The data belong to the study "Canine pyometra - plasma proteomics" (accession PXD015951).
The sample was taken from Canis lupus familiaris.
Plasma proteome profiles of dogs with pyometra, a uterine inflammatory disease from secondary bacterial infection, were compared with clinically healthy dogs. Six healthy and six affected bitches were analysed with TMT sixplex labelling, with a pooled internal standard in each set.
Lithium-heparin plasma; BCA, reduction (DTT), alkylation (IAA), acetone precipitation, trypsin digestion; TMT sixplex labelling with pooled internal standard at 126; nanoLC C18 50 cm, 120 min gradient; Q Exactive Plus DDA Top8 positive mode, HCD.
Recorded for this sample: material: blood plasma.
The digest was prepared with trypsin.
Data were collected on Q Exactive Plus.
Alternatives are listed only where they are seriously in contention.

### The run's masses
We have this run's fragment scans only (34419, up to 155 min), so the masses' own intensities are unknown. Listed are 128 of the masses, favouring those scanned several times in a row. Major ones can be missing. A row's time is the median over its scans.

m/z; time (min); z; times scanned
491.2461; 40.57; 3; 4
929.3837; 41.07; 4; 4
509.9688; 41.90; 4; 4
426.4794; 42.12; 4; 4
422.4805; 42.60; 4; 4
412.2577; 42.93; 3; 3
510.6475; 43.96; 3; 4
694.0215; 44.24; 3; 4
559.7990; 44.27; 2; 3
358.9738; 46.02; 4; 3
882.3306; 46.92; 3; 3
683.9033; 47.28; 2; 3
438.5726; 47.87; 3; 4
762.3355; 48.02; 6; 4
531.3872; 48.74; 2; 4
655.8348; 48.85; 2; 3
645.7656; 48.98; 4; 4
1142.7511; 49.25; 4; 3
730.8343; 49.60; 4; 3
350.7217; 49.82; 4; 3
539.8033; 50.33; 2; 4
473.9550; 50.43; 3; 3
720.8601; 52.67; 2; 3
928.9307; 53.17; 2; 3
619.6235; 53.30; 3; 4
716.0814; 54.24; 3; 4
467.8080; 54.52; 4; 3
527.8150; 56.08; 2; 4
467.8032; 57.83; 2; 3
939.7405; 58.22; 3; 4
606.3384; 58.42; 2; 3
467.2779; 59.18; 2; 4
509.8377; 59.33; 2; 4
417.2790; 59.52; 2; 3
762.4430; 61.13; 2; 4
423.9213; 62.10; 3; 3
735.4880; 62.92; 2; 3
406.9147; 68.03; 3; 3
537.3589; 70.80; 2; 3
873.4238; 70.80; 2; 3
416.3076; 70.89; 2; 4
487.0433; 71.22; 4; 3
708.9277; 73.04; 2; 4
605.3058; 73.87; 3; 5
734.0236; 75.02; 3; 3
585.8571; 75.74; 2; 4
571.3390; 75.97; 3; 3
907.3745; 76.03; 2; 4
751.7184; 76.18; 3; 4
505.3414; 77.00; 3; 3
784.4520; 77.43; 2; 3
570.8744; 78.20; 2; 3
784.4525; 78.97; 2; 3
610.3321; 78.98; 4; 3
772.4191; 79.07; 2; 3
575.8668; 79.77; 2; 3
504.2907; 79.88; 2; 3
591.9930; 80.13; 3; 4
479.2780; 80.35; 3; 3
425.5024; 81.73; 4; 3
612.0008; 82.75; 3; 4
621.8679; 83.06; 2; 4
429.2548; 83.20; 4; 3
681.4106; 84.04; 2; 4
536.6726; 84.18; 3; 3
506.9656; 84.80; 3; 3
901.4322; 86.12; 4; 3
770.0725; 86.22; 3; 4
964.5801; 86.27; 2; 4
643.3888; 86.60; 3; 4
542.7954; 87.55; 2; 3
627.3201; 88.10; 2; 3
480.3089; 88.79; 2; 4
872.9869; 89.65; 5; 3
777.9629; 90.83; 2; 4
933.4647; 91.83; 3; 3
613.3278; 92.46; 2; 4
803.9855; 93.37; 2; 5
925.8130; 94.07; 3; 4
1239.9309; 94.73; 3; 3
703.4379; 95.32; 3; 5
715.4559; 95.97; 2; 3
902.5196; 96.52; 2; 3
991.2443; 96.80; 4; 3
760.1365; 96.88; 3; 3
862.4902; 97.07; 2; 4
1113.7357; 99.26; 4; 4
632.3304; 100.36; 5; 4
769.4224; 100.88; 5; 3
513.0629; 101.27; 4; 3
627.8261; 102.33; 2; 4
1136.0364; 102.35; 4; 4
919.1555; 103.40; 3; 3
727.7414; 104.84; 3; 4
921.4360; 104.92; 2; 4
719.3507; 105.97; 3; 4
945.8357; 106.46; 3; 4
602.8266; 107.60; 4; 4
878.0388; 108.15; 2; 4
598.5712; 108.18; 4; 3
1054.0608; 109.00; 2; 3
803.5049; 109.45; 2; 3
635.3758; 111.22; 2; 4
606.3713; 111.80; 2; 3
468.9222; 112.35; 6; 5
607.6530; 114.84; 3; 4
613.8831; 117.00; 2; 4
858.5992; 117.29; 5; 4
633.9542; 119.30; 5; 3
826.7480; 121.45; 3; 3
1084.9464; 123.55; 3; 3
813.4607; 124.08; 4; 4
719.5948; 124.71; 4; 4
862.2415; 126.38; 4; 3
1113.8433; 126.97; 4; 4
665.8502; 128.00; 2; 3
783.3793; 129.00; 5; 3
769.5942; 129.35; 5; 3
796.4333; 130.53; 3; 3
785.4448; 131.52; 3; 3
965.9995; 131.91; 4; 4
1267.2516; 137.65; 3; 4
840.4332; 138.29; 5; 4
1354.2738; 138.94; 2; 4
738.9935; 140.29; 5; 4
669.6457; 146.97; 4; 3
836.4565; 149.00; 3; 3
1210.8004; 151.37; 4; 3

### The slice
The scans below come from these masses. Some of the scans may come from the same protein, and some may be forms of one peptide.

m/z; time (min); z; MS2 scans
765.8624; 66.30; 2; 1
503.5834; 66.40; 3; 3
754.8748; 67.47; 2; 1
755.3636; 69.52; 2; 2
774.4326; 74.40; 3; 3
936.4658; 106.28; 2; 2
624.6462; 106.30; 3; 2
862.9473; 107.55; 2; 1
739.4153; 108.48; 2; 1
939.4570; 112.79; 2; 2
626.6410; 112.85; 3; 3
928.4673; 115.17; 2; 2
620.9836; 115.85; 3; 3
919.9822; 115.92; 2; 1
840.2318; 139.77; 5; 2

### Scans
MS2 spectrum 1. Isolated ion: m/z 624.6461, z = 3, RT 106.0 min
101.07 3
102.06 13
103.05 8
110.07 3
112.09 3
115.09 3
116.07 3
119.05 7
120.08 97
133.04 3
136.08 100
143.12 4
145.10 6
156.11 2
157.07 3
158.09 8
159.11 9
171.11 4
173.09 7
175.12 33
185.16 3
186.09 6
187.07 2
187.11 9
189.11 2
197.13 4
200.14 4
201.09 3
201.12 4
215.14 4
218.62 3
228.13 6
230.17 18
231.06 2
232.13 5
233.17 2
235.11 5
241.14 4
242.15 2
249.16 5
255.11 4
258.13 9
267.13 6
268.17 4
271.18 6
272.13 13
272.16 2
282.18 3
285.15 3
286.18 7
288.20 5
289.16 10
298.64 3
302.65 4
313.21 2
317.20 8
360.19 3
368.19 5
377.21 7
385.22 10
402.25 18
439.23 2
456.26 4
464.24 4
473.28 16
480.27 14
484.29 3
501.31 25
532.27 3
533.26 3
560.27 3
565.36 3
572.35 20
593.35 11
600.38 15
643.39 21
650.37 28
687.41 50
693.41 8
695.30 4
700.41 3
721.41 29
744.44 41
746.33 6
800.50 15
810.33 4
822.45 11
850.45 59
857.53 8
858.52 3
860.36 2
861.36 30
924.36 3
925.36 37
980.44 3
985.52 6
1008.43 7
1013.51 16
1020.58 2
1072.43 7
Hits: {"[TMT6plex]-M[Oxidation]SC[Carbamidomethyl]ADDFLSVVLNR": 0.99}
Explained peaks: immonium F at 120.08, y6 at 687.41, b6 at 925.36, y1 at 175.12, b6-CH4SO at 861.36, y4 at 501.31, y3 at 402.25, cleaved tag at 230.17, y5 at 600.38, y7 at 800.50, y2-NH3 at 272.13, y3-NH3 at 385.22, y2 at 289.16, y1-NH3 at 158.09, b7 at 1072.43, b1 at 377.21, b7-CH4SO at 1008.43, int. SVV at 286.18, b5-CH4SO at 746.33, b5 at 810.33, b4 at 695.30, int. SVV-H2O at 268.17, b2 at 464.24, b3-CH4SO at 560.27, immonium R-NH3 at 112.09, y4-NH3 at 484.29, immonium C(cam) at 133.04
Likely co-fragmented peptide: [TMT6plex]-SYLGAEYITAVANLR, charge 3, m/z 624.02; its peaks: y2 at 288.20, y4 at 473.28, b2 at 480.27, y5 at 572.35, b3 at 593.35, y6 at 643.39, b4 at 650.37, b5 at 721.41, y7 at 744.44, b6 at 850.45, y8 at 857.53, b7 at 1013.51, y9 at 1020.58

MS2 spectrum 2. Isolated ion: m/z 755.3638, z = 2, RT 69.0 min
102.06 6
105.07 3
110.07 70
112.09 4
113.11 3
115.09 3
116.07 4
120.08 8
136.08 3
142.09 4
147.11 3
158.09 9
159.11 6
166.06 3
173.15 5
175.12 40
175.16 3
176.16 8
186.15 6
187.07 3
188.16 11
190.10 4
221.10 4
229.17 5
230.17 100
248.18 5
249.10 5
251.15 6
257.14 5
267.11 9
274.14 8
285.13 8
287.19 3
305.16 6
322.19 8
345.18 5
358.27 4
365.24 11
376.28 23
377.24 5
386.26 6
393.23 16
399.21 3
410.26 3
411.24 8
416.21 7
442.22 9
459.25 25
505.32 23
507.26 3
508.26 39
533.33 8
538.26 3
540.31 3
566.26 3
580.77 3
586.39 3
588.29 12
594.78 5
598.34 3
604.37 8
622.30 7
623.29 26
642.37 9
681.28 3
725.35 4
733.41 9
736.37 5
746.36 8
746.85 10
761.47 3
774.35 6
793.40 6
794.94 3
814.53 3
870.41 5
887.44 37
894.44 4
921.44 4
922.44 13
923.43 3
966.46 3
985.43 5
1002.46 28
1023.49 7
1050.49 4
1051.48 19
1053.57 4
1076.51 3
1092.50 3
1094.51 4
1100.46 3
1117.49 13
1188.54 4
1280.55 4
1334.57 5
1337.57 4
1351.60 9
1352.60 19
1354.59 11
Hits: {"[TMT6plex]-YN[Deamidated]DLGEEHFR": 0.99}
Explained peaks: cleaved tag at 230.17, immonium H at 110.07, y1 at 175.12, b2 at 508.26, y7 at 887.44, y8 at 1002.46, b3 at 623.29, y3 at 459.25, b7 at 1051.48, b1 at 393.23, y9 at 1117.49, b6 at 922.44, y4 at 588.29, a1 at 365.24, prec-NH3(2+) at 746.85, y3-NH3 at 442.22, int. EH at 267.11, y1-NH3 at 158.09, int. HF at 285.13, prec-H2O(2+) at 746.36, immonium F at 120.08, y2 at 322.19, a7 at 1023.49, b5 at 793.40, y2-NH3 at 305.16, y6 at 774.35, immonium E at 102.06, b4 at 736.37, int. HF-CO at 257.14, int. EH-H2O at 249.10, b8(2+) at 594.78, y8-NH3 at 985.43, y7-NH3 at 870.41, b8 at 1188.54, a6 at 894.44, immonium R-NH3 at 112.09, int. GE at 187.07, y9-NH3 at 1100.46, immonium Y at 136.08

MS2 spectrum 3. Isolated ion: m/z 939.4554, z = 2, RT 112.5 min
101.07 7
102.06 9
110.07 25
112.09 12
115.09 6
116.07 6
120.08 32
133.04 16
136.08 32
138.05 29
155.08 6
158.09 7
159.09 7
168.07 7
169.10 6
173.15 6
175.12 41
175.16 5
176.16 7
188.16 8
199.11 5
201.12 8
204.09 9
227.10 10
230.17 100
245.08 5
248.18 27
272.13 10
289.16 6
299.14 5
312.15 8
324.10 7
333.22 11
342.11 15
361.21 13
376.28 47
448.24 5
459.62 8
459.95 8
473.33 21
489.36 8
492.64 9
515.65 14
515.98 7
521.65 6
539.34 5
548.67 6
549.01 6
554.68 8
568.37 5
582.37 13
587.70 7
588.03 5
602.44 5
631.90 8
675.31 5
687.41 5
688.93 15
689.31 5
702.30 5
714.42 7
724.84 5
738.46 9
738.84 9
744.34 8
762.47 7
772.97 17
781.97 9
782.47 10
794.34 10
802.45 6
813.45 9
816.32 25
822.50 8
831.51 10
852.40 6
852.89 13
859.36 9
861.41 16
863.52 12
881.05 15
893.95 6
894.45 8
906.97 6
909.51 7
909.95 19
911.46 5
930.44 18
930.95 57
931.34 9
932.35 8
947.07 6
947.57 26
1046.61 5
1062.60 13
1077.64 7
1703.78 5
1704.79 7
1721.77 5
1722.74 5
Compared with scan 1, the neutral mass is about 5.98 Da heavier. Shared peaks include scan 1's y1, y2 and y6. Shifted by that mass: scan 1's b5 to 816.32, b6 to 931.34.
Hits: {"[TMT6plex]-MSC[Carbamidomethyl]ADDFLSVVLNR plus a sodium ion in place of a proton (+21.982 Da), site not determined": 0.90}
Explained peaks: cleaved tag at 230.17, prec-NH3(2+) at 930.95, y1 at 175.12, immonium F at 120.08, y8 at 947.57, b5 at 816.32, prec-H2O(2+) at 930.44, immonium C(cam) at 133.04, b1 at 361.21, y9 at 1062.60, immonium R-NH3 at 112.09, a1 at 333.22, y2-NH3 at 272.13, b6 at 931.34, b13 isotope at 1704.79, y1-NH3 at 158.09, y2 at 289.16, b13 at 1703.78, y6 at 687.41, b2 at 448.24

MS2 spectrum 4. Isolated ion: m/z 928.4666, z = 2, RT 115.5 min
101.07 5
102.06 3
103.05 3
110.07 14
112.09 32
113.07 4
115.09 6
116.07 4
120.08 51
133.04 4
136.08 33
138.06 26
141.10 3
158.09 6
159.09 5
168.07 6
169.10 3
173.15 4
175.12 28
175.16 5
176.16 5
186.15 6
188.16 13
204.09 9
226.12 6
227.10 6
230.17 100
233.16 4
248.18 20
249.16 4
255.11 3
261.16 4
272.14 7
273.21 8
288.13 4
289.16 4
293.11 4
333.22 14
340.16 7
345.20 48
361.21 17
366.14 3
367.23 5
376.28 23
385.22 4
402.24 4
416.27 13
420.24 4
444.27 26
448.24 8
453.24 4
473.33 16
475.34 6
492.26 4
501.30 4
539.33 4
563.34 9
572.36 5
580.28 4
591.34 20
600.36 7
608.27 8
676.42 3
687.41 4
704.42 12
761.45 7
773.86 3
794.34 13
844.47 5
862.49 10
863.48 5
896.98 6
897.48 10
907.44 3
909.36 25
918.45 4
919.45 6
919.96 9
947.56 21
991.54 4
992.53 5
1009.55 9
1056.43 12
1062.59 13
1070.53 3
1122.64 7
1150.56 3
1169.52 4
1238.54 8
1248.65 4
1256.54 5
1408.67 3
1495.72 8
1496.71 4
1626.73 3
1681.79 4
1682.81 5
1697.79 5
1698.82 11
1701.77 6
Relative to scan 1, this peptide measures about 16.00 Da lighter. Recurring here: scan 1's y1, y2, y3 and y6. Shifted by that mass: scan 1's b1 to 361.21, b2 to 448.24, b5 to 794.34, b6 to 909.36, b7 to 1056.43.
Hits: {"[TMT6plex]-MSC[Carbamidomethyl]ADDFLSVVLNR": 0.99}
Explained peaks: cleaved tag at 230.17, immonium F at 120.08, immonium R-NH3 at 112.09, y1 at 175.12, b6 at 909.36, y8 at 947.56, b1 at 361.21, a1 at 333.22, b5 at 794.34, y9 at 1062.59, b7 at 1056.43, prec-NH3(2+) at 919.96, b2 at 448.24, y13 at 1495.72, b3 at 608.27, b9-H2O at 1238.54, y2-NH3 at 272.14, prec-H2O(2+) at 919.45, y1-NH3 at 158.09, b9 at 1256.54, y3 at 402.24, b13 at 1681.79, y6 at 687.41, a3 at 580.28, immonium C(cam) at 133.04, y3-NH3 at 385.22, y11 at 1248.65, a2 at 420.24, b8 at 1169.52, y2 at 289.16, y12 at 1408.67

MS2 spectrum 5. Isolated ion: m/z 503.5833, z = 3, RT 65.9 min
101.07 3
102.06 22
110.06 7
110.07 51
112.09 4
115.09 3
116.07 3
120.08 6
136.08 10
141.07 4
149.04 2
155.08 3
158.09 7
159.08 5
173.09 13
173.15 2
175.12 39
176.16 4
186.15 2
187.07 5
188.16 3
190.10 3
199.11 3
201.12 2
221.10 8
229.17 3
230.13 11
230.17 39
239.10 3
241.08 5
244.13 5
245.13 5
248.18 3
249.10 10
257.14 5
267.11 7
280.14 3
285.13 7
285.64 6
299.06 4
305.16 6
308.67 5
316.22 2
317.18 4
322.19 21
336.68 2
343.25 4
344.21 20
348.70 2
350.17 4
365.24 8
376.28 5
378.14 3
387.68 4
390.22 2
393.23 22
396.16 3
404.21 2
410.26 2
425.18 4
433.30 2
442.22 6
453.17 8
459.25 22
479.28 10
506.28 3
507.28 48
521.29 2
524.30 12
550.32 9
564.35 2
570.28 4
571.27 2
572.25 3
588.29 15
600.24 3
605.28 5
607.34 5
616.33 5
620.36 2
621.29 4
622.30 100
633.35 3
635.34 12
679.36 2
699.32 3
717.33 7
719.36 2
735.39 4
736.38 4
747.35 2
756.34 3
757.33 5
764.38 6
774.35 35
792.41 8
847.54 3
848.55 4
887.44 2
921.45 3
Against scan 2, the neutral mass is about 0.98 Da lighter. The peaks in common include that scan's b1, y1, y2, y3, y4, y6 and y7. Moved by the same mass: scan 2's b2 to 507.28, b3 to 622.30, b4 to 735.39, b5 to 792.41, b6 to 921.45.
Hits: {"[TMT6plex]-YNDLGEEHFR": 0.99}
Explained peaks: b3 at 622.30, immonium H at 110.07, b2 at 507.28, y1 at 175.12, cleaved tag at 230.17, y6 at 774.35, immonium E at 102.06, y3 at 459.25, b1 at 393.23, y2 at 322.19, y4 at 588.29, y3(2+) at 230.13, immonium Y at 136.08, int. EH-H2O at 249.10, a2 at 479.28, b5 at 792.41, a1 at 365.24, int. GEEH at 453.17, int. EH at 267.11, y5 at 717.33, y1-NH3 at 158.09, int. HF at 285.13, y4-H2O(2+) at 285.64, immonium F at 120.08, y2-NH3 at 305.16, y3-NH3 at 442.22, b3-NH3 at 605.28, int. GE at 187.07, int. HF-CO at 257.14, int. GE-CO at 159.08, y6-NH3 at 757.33, y6(2+) at 387.68, b4 at 735.39, y5-H2O(2+) at 350.17, immonium R-NH3 at 112.09, y4-H2O at 570.28, y5-H2O at 699.32, y6-H2O at 756.34, b6 at 921.45, y7 at 887.44

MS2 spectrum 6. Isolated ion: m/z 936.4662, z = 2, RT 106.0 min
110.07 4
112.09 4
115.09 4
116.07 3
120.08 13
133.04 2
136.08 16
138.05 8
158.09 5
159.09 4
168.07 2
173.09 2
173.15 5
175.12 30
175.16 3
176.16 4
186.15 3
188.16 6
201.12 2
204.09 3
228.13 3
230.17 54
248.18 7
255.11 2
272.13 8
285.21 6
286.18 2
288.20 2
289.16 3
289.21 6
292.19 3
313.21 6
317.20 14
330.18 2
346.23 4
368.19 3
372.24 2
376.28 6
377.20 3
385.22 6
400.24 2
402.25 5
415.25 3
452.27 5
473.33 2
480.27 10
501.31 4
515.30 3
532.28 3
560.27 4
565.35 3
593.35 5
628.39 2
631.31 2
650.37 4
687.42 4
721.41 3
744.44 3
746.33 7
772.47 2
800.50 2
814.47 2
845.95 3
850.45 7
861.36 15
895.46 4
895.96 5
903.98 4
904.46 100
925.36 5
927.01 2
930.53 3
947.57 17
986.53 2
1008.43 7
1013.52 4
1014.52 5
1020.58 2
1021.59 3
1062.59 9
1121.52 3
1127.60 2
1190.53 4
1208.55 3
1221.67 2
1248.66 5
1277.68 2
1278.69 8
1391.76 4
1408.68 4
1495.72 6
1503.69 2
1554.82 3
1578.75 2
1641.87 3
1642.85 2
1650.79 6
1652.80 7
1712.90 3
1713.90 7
The same neutral mass as scan 1, at another charge and at about the same time. Shared peaks include that scan's b1, b6, y1, y2, y3, y4, y6 and y7.
Hits: {"[TMT6plex]-M[Oxidation]SC[Carbamidomethyl]ADDFLSVVLNR": 0.99}
Explained peaks: prec-CH4SO(2+) at 904.46, cleaved tag at 230.17, y1 at 175.12, y8 at 947.57, b6-CH4SO at 861.36, immonium F at 120.08, y9 at 1062.59, y2-NH3 at 272.13, b5-CH4SO at 746.33, b7-CH4SO at 1008.43, y3-NH3 at 385.22, y13 at 1495.72, y1-NH3 at 158.09, y3 at 402.25, b6 at 925.36, y11 at 1248.66, immonium R-NH3 at 112.09, y4 at 501.31, y6 at 687.42, y12 at 1408.68, b3-CH4SO at 560.27, b1 at 377.20, b8-CH4SO at 1121.52, b9-CH4SO at 1208.55, y2 at 289.16, y8-NH3 at 930.53, b2-CH4SO at 400.24, b4-CH4SO at 631.31, int. SVV at 286.18, y7 at 800.50, immonium C(cam) at 133.04
Likely co-fragmented peptide: [TMT6plex]-SYLGAEYITAVANLR, charge 2, m/z 935.52; its peaks: y2 at 288.20, b2 at 480.27, b3 at 593.35, b4 at 650.37, b5 at 721.41, y7 at 744.44, b6 at 850.45, b7 at 1013.52, y9 at 1020.58, y12 at 1277.68

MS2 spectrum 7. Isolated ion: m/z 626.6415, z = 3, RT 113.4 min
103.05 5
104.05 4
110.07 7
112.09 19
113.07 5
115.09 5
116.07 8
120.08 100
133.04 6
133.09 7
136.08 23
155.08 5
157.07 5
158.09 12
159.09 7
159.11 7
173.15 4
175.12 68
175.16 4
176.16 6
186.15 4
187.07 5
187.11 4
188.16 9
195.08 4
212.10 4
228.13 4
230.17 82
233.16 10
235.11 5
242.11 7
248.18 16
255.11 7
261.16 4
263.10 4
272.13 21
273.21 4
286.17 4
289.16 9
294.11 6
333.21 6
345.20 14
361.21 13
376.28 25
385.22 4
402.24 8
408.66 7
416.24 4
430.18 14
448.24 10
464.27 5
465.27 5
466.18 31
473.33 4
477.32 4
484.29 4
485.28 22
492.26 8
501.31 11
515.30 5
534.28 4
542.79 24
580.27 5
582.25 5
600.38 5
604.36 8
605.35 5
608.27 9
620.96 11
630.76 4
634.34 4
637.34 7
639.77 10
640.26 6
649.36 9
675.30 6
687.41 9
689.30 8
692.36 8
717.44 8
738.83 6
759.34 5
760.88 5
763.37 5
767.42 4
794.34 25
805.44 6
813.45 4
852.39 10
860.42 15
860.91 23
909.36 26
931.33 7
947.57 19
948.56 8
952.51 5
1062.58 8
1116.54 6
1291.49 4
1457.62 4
The same neutral mass as scan 3, in a different charge state. A modification may sit on another residue here, which would move the fragments between the two sites. Shared peaks include scan 3's b1, b2, b6, y1, y2, y6 and y8.
Hits: {"[TMT6plex]-MSC[Carbamidomethyl]ADDFLSVVLNR plus a sodium ion in place of a proton (+21.982 Da), site not determined": 0.90}
Explained peaks: immonium F at 120.08, cleaved tag at 230.17, y1 at 175.12, b5 at 794.34, y9(2+) at 542.79, y2-NH3 at 272.13, y8 at 947.57, immonium R-NH3 at 112.09, b1 at 361.21, y1-NH3 at 158.09, prec-NH3(3+) at 620.96, y4 at 501.31, b2 at 448.24, b3 at 608.27, y6 at 687.41, y2 at 289.16, y3 at 402.24, b6 at 931.33, immonium C(cam) at 133.04, a1 at 333.21, y5 at 600.38, y13(2+) at 759.34, a3 at 580.27, int. SVV at 286.17, y3-NH3 at 385.22, immonium M at 104.05, y4-NH3 at 484.29, y9-NH3(2+) at 534.28

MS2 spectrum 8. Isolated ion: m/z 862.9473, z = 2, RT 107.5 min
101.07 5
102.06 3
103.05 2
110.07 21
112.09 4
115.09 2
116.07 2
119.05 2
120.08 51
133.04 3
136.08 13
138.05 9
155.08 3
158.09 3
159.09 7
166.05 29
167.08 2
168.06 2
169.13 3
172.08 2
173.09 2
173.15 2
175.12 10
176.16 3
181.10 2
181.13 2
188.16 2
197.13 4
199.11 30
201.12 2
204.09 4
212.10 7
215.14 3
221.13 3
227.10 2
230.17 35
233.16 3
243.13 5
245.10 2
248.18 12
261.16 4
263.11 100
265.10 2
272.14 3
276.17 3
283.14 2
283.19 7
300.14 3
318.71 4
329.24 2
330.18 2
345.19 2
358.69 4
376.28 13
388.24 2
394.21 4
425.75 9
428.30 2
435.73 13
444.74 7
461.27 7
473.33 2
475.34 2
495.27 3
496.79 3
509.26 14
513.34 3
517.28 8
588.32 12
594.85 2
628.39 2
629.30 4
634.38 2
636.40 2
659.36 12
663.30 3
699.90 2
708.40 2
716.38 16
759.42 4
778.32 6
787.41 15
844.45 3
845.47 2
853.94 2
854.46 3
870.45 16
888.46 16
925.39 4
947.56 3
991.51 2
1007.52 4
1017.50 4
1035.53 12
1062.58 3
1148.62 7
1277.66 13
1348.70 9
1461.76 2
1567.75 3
Hits: {"[TMT6plex]-SC[Carbamidomethyl]ADDFLSVVLNR": 0.30}
Explained peaks: immonium F at 120.08, cleaved tag at 230.17, y1 at 175.12, b5 at 778.32, immonium R-NH3 at 112.09, b6 at 925.39, b4 at 663.30, y8 at 947.56, immonium C(cam) at 133.04, y1-NH3 at 158.09, prec-H2O(2+) at 853.94

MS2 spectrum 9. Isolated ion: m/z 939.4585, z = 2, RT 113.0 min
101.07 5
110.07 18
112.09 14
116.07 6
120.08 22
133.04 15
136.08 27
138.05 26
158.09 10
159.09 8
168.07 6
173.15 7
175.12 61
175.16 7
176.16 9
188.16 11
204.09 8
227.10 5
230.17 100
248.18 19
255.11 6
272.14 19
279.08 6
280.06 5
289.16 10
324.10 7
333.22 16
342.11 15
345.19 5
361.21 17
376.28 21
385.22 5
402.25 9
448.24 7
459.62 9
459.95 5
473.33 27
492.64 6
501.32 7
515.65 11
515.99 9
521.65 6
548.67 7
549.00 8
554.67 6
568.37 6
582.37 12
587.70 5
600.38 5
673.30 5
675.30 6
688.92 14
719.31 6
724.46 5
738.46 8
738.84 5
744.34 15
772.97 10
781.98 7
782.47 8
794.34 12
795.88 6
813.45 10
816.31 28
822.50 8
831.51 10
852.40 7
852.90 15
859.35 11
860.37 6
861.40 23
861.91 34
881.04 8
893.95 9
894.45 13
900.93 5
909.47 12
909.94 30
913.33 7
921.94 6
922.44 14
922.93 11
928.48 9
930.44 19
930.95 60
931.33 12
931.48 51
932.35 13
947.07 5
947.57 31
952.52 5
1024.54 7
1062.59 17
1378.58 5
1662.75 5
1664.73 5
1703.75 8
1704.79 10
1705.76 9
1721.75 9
The same neutral mass as scan 7, in a different charge state and at about the same time. A modification may sit on another residue here, which would move the fragments between the two sites. Recurring here: that scan's b1, b2, y1, y2, y3, y4, y5 and y8.
Hits: {"[TMT6plex]-MSC[Carbamidomethyl]ADDFLSVVLNR, carrying a sodium ion in place of a proton (+21.982 Da) at an undetermined site": 0.90}
Explained peaks: cleaved tag at 230.17, y1 at 175.12, prec-NH3(2+) at 930.95, y8 at 947.57, b5 at 816.31, immonium F at 120.08, y2-NH3 at 272.14, prec-H2O(2+) at 930.44, b1 at 361.21, y9 at 1062.59, a1 at 333.22, immonium C(cam) at 133.04, immonium R-NH3 at 112.09, y2 at 289.16, y1-NH3 at 158.09, y3 at 402.25, b2 at 448.24, y4 at 501.32, b6-H2O at 913.33, y3-NH3 at 385.22, y5 at 600.38

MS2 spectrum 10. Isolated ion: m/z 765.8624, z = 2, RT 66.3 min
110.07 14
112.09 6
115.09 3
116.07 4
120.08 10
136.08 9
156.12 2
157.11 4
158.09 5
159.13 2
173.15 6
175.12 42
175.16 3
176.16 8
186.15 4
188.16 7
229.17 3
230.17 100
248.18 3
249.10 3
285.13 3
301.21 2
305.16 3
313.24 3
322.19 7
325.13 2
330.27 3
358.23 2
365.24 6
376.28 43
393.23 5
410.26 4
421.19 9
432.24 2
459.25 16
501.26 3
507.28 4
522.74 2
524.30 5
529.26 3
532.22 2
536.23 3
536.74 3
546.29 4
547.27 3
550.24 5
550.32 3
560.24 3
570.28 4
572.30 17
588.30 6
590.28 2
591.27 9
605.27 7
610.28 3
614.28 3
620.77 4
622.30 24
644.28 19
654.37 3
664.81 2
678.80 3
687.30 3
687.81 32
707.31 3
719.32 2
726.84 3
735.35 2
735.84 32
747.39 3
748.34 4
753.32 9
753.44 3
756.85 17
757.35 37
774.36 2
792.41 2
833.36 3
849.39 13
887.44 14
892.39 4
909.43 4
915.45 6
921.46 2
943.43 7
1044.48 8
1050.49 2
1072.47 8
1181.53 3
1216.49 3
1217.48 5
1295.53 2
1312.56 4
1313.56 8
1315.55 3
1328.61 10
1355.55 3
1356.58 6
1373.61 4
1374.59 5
Relative to scan 5, the neutral mass is about 21.98 Da heavier. Recurring here: scan 5's b1, b2, b3, b5, y1, y2, y3 and y4. Shifted by that mass: that scan's b6 to 943.43, y7 to 909.43.
Hits: {"[TMT6plex]-YNDLGEEHFR and a sodium ion in place of a proton (+21.982 Da), position not fixed by the fragments": 0.90}
Explained peaks: cleaved tag at 230.17, y1 at 175.12, prec-NH3(2+) at 757.35, b3 at 622.30, prec-H2O(2+) at 756.85, y3 at 459.25, immonium H at 110.07, immonium F at 120.08, a9 at 1328.61, immonium Y at 136.08, a7 at 1044.48, b7 at 1072.47, y2 at 322.19, b8(2+) at 605.27, b6 at 943.43, a1 at 365.24, immonium R-NH3 at 112.09, b9 at 1356.58, y4 at 588.30, y1-NH3 at 158.09, b1 at 393.23, b2 at 507.28, y7-NH3 at 892.39, y7 at 909.43, y1-H2O at 157.11, y4-H2O at 570.28, b9(2+) at 678.80, y2-NH3 at 305.16, b5 at 792.41

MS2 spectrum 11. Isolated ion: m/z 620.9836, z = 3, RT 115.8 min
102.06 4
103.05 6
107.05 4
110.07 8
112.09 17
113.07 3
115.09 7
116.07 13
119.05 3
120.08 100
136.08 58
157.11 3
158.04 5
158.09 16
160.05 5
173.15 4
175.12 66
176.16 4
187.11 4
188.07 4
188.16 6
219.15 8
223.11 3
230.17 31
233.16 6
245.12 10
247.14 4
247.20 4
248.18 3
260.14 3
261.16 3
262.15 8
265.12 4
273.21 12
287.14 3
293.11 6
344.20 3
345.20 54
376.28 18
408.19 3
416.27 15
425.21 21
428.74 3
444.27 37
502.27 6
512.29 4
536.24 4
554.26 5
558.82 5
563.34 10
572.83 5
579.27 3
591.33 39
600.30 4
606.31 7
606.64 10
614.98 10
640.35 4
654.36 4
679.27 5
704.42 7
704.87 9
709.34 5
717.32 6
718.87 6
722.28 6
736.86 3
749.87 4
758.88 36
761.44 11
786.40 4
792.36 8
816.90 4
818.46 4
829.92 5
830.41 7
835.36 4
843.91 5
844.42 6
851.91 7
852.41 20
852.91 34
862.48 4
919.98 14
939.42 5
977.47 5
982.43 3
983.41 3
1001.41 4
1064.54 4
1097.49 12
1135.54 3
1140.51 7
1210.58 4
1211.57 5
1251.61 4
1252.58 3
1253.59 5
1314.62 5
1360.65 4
Hits: unknown

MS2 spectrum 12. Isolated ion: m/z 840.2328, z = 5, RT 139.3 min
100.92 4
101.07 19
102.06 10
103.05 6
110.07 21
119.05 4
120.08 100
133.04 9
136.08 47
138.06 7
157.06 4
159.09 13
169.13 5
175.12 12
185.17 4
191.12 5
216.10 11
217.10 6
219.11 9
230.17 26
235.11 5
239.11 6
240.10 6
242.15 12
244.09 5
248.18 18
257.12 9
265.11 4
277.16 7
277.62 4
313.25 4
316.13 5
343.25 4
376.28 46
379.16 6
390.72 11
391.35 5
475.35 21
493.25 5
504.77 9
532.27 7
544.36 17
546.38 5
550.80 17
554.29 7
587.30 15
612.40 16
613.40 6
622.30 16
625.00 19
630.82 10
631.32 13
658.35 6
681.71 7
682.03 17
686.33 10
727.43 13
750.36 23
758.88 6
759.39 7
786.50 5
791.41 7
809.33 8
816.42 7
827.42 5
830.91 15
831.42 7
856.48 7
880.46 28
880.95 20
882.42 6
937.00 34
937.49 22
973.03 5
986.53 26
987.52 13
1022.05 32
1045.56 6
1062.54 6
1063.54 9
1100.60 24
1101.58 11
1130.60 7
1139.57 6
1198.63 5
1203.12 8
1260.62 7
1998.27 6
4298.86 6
Hits: {"[TMT6plex]-YNDLGEEHFRGLVLVAFSQYLQQC[Carbamidomethyl]PFEDHVK[TMT6plex]": 0.99}
Explained peaks: immonium F at 120.08, immonium Y at 136.08, y1 at 376.28, b14(2+) at 937.00, b16(2+) at 1022.05, b13(2+) at 880.46, b15(2+) at 986.53, cleaved tag at 230.17, y7 at 1100.60, y10-NH3(2+) at 750.36, immonium H at 110.07, y2 at 475.35, immonium Q at 101.07, b14(3+) at 625.00, y7(2+) at 550.80, b3 at 622.30, y3 at 612.40, b12(2+) at 830.91, b13(3+) at 587.30, y4 at 727.43, y8(2+) isotope at 631.32, int. LQ at 242.15, int. SQ at 216.10, y9-NH3(2+) at 686.33, immonium E at 102.06, y8(2+) at 630.82, immonium C(cam) at 133.04, int. QQ at 257.12, int. AF at 219.11, b19(2+) at 1203.12, b12(3+) at 554.29, b18-NH3(2+) at 1130.60, y5 at 856.48, y8 at 1260.62, int. YL at 277.16, b16(3+) at 681.71, y10(2+) at 758.88, int. FS-H2O at 217.10, int. FS at 235.11, int. AF-CO at 191.12

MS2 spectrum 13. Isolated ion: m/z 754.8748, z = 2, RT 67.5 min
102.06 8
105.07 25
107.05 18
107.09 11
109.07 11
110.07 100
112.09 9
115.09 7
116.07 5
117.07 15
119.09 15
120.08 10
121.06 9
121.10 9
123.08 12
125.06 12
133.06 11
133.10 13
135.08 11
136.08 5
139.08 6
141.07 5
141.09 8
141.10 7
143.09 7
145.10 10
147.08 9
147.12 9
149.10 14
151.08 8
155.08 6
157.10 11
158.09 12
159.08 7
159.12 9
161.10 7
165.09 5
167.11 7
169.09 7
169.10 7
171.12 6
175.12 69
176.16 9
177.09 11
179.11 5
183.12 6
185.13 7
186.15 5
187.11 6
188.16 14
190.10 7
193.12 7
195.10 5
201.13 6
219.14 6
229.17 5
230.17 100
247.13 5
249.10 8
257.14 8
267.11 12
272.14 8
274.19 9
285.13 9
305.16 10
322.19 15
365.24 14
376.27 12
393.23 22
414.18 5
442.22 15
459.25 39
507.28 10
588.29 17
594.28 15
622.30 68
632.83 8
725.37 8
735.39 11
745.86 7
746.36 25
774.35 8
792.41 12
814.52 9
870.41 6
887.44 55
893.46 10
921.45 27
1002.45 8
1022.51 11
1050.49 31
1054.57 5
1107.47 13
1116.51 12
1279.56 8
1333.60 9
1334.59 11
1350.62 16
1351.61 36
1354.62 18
The same neutral mass as scan 5, at another charge, but 2 min later. Shared peaks include scan 5's b5, b6, y1, y2, y3, y4, y6 and y7.
Hits: {"[TMT6plex]-YNDLGEEHFR": 0.99}
Explained peaks: immonium H at 110.07, cleaved tag at 230.17, y1 at 175.12, b3 at 622.30, y7 at 887.44, y3 at 459.25, b7 at 1050.49, b6 at 921.45, prec-NH3(2+) at 746.36, b1 at 393.23, y4 at 588.29, y3-NH3 at 442.22, b8(2+) at 594.28, y2 at 322.19, a1 at 365.24, y1-NH3 at 158.09, b5 at 792.41, int. EH at 267.11, y9 at 1116.51, b4 at 735.39, a7 at 1022.51, immonium F at 120.08, b2 at 507.28, a6 at 893.46, y2-NH3 at 305.16, int. HF at 285.13, immonium R-NH3 at 112.09, immonium E at 102.06, y6 at 774.35, int. HF-CO at 257.14, int. EH-H2O at 249.10, y8 at 1002.45, prec-H2O(2+) at 745.86, y7-NH3 at 870.41, int. EHF at 414.18, immonium Y at 136.08

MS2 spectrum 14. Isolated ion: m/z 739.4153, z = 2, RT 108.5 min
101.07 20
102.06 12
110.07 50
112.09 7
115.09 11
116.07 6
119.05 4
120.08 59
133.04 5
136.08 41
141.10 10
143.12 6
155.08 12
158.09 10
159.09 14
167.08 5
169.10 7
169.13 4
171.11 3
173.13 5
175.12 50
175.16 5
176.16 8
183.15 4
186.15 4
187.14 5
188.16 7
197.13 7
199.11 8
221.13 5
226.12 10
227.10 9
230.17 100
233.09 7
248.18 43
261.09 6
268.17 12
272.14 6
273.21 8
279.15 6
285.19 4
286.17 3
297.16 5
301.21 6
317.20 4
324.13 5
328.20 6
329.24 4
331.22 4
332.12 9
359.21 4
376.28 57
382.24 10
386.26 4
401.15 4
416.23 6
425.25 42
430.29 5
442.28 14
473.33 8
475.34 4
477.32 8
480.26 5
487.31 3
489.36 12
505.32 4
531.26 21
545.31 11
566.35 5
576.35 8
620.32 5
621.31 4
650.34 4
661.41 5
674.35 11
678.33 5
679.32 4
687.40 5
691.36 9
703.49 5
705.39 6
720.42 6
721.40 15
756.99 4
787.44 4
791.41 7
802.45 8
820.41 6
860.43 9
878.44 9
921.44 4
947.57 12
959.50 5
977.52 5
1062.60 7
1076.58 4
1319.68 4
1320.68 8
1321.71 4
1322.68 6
Against scan 4, the neutral mass is about 378.10 Da lighter. Shared peaks include scan 4's y1, y8 and y9. Moved by the same mass: scan 4's b5 to 416.23 (b2 here), b6 to 531.26 (b3 here), b7 to 678.33 (b4 here), b8 to 791.41 (b5 here), b9 to 878.44 (b6 here).
Hits: {"[TMT6plex]-ADDFLSVVLNR": 0.99}
Explained peaks: cleaved tag at 230.17, immonium F at 120.08, y1 at 175.12, b3 at 531.26, int. SVV-H2O at 268.17, y8 at 947.57, y1-NH3 at 158.09, b6-H2O at 860.43, b6 at 878.44, a1 at 273.21, b5 at 791.41, immonium R-NH3 at 112.09, y9 at 1062.60, b2 at 416.23, b1 at 301.21, y2-NH3 at 272.14, b4 at 678.33, b7-H2O at 959.50, b7 at 977.52, b8 at 1076.58, int. SVV at 286.17

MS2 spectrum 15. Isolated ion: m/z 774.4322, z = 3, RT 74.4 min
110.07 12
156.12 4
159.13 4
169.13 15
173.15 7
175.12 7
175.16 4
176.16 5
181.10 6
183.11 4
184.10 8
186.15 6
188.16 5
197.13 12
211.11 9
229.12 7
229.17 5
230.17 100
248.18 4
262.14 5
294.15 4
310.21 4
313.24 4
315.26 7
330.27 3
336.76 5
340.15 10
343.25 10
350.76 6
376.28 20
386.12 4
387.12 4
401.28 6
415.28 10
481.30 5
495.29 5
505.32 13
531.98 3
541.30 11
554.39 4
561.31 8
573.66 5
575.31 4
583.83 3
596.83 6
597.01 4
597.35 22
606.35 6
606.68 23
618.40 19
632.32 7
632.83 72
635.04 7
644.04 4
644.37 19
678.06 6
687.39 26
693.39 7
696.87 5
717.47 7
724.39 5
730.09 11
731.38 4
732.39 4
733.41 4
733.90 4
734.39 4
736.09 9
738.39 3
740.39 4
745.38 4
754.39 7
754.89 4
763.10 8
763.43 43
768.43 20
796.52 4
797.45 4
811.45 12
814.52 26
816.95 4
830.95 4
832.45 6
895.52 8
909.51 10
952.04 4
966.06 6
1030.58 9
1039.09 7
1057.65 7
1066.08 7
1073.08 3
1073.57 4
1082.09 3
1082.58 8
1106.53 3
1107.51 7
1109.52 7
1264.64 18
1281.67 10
Hits: no reliable match

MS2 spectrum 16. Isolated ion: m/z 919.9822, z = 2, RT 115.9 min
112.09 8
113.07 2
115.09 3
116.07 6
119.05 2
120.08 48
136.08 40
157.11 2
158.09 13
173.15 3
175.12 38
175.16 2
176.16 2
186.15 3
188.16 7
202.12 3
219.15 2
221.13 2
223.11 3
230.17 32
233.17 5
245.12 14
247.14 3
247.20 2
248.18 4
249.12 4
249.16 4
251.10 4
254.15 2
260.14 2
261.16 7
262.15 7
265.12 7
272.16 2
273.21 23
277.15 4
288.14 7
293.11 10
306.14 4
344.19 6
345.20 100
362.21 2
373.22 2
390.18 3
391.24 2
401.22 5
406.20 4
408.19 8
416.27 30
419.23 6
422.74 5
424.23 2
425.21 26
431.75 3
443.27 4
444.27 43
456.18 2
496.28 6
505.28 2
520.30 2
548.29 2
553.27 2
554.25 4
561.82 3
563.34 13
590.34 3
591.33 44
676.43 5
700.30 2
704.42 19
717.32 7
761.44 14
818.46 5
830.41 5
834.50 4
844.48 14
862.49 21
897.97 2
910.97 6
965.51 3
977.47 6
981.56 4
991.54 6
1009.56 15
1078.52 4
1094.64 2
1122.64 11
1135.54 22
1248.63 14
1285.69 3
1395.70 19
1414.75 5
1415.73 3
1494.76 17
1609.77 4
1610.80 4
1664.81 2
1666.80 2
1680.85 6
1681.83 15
Hits: {"[TMT6plex]-DVFLGTFLYEYSR": 0.99}
Explained peaks: b1 at 345.20, immonium F at 120.08, b3 at 591.33, b2 at 444.27, immonium Y at 136.08, y1 at 175.12, cleaved tag at 230.17, a2 at 416.27, y3 at 425.21, y9 at 1135.54, b6 at 862.49, b4 at 704.42, y11 at 1395.70, y12 at 1494.76, b7 at 1009.56, y10 at 1248.63, b6-H2O at 844.48, b5 at 761.44, y2-NH3 at 245.12, a3 at 563.34, y1-NH3 at 158.09, b8 at 1122.64, int. YE at 293.11, immonium R-NH3 at 112.09, y3-NH3 at 408.19, int. YE-CO at 265.12, int. GTF-H2O at 288.14, y2 at 262.15, int. FL at 261.16, y5 at 717.32, prec-H2O(2+) at 910.97, y7 at 977.47, int. TFL-H2O at 344.19, b7-H2O at 991.54, int. FLGT at 419.23, int. FL-CO at 233.17, y6 at 830.41, a4 at 676.43, b10 at 1414.75, int. LY-CO at 249.16, a7 at 981.56, y8 at 1078.52, y4 at 554.25, a6 at 834.50, int. LY at 277.15, int. YS at 251.10, int. GTF at 306.14, int. LYE at 406.20, int. TF at 249.12, int. YS-CO at 223.11, int. VF at 247.14, int. TF-CO at 221.13, y5-NH3 at 700.30, int. YEY at 456.18, int. LGT-H2O at 254.15, int. VF-CO at 219.15, y1-H2O at 157.11, int. FLYE at 553.27, int. TFL at 362.21, int. LGT at 272.16, int. FLY at 424.23

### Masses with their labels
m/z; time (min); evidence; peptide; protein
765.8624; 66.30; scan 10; [TMT6plex]-YNDLGEEHFR and a sodium ion in place of a proton (+21.982 Da), position not fixed by the fragments; ALB
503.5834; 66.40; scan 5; [TMT6plex]-YNDLGEEHFR; ALB
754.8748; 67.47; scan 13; [TMT6plex]-YNDLGEEHFR; ALB
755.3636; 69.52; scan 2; [TMT6plex]-YN[Deamidated]DLGEEHFR; ALB
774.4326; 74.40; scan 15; unassigned; -
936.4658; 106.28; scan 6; [TMT6plex]-M[Oxidation]SC[Carbamidomethyl]ADDFLSVVLNR; a variant or close relative of ALB
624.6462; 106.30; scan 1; [TMT6plex]-M[Oxidation]SC[Carbamidomethyl]ADDFLSVVLNR; a variant or close relative of ALB
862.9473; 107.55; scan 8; [TMT6plex]-SC[Carbamidomethyl]ADDFLSVVLNR (only a guess); a variant or close relative of ALB, if the peptide is right
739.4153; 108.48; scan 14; [TMT6plex]-ADDFLSVVLNR; a variant or close relative of ALB
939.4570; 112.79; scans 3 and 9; [TMT6plex]-MSC[Carbamidomethyl]ADDFLSVVLNR with a sodium ion in place of a proton (+21.982 Da) (unlocalised); a variant or close relative of ALB
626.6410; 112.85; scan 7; [TMT6plex]-MSC[Carbamidomethyl]ADDFLSVVLNR with a sodium ion in place of a proton (+21.982 Da) (unlocalised); a variant or close relative of ALB
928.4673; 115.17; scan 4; [TMT6plex]-MSC[Carbamidomethyl]ADDFLSVVLNR; a variant or close relative of ALB
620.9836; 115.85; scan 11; unassigned; -
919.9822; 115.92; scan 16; [TMT6plex]-DVFLGTFLYEYSR; a variant or close relative of ALB
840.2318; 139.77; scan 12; [TMT6plex]-YNDLGEEHFRGLVLVAFSQYLQQC[Carbamidomethyl]PFEDHVK[TMT6plex]; ALB

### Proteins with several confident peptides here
- Scans 1, 2, 3, 4, 5, 6, 7, 9, 10, 12, 13, 14 and 16: 5 peptides of Albumin (ALB, P49822) or of its close relatives. Scan 8 may belong here too.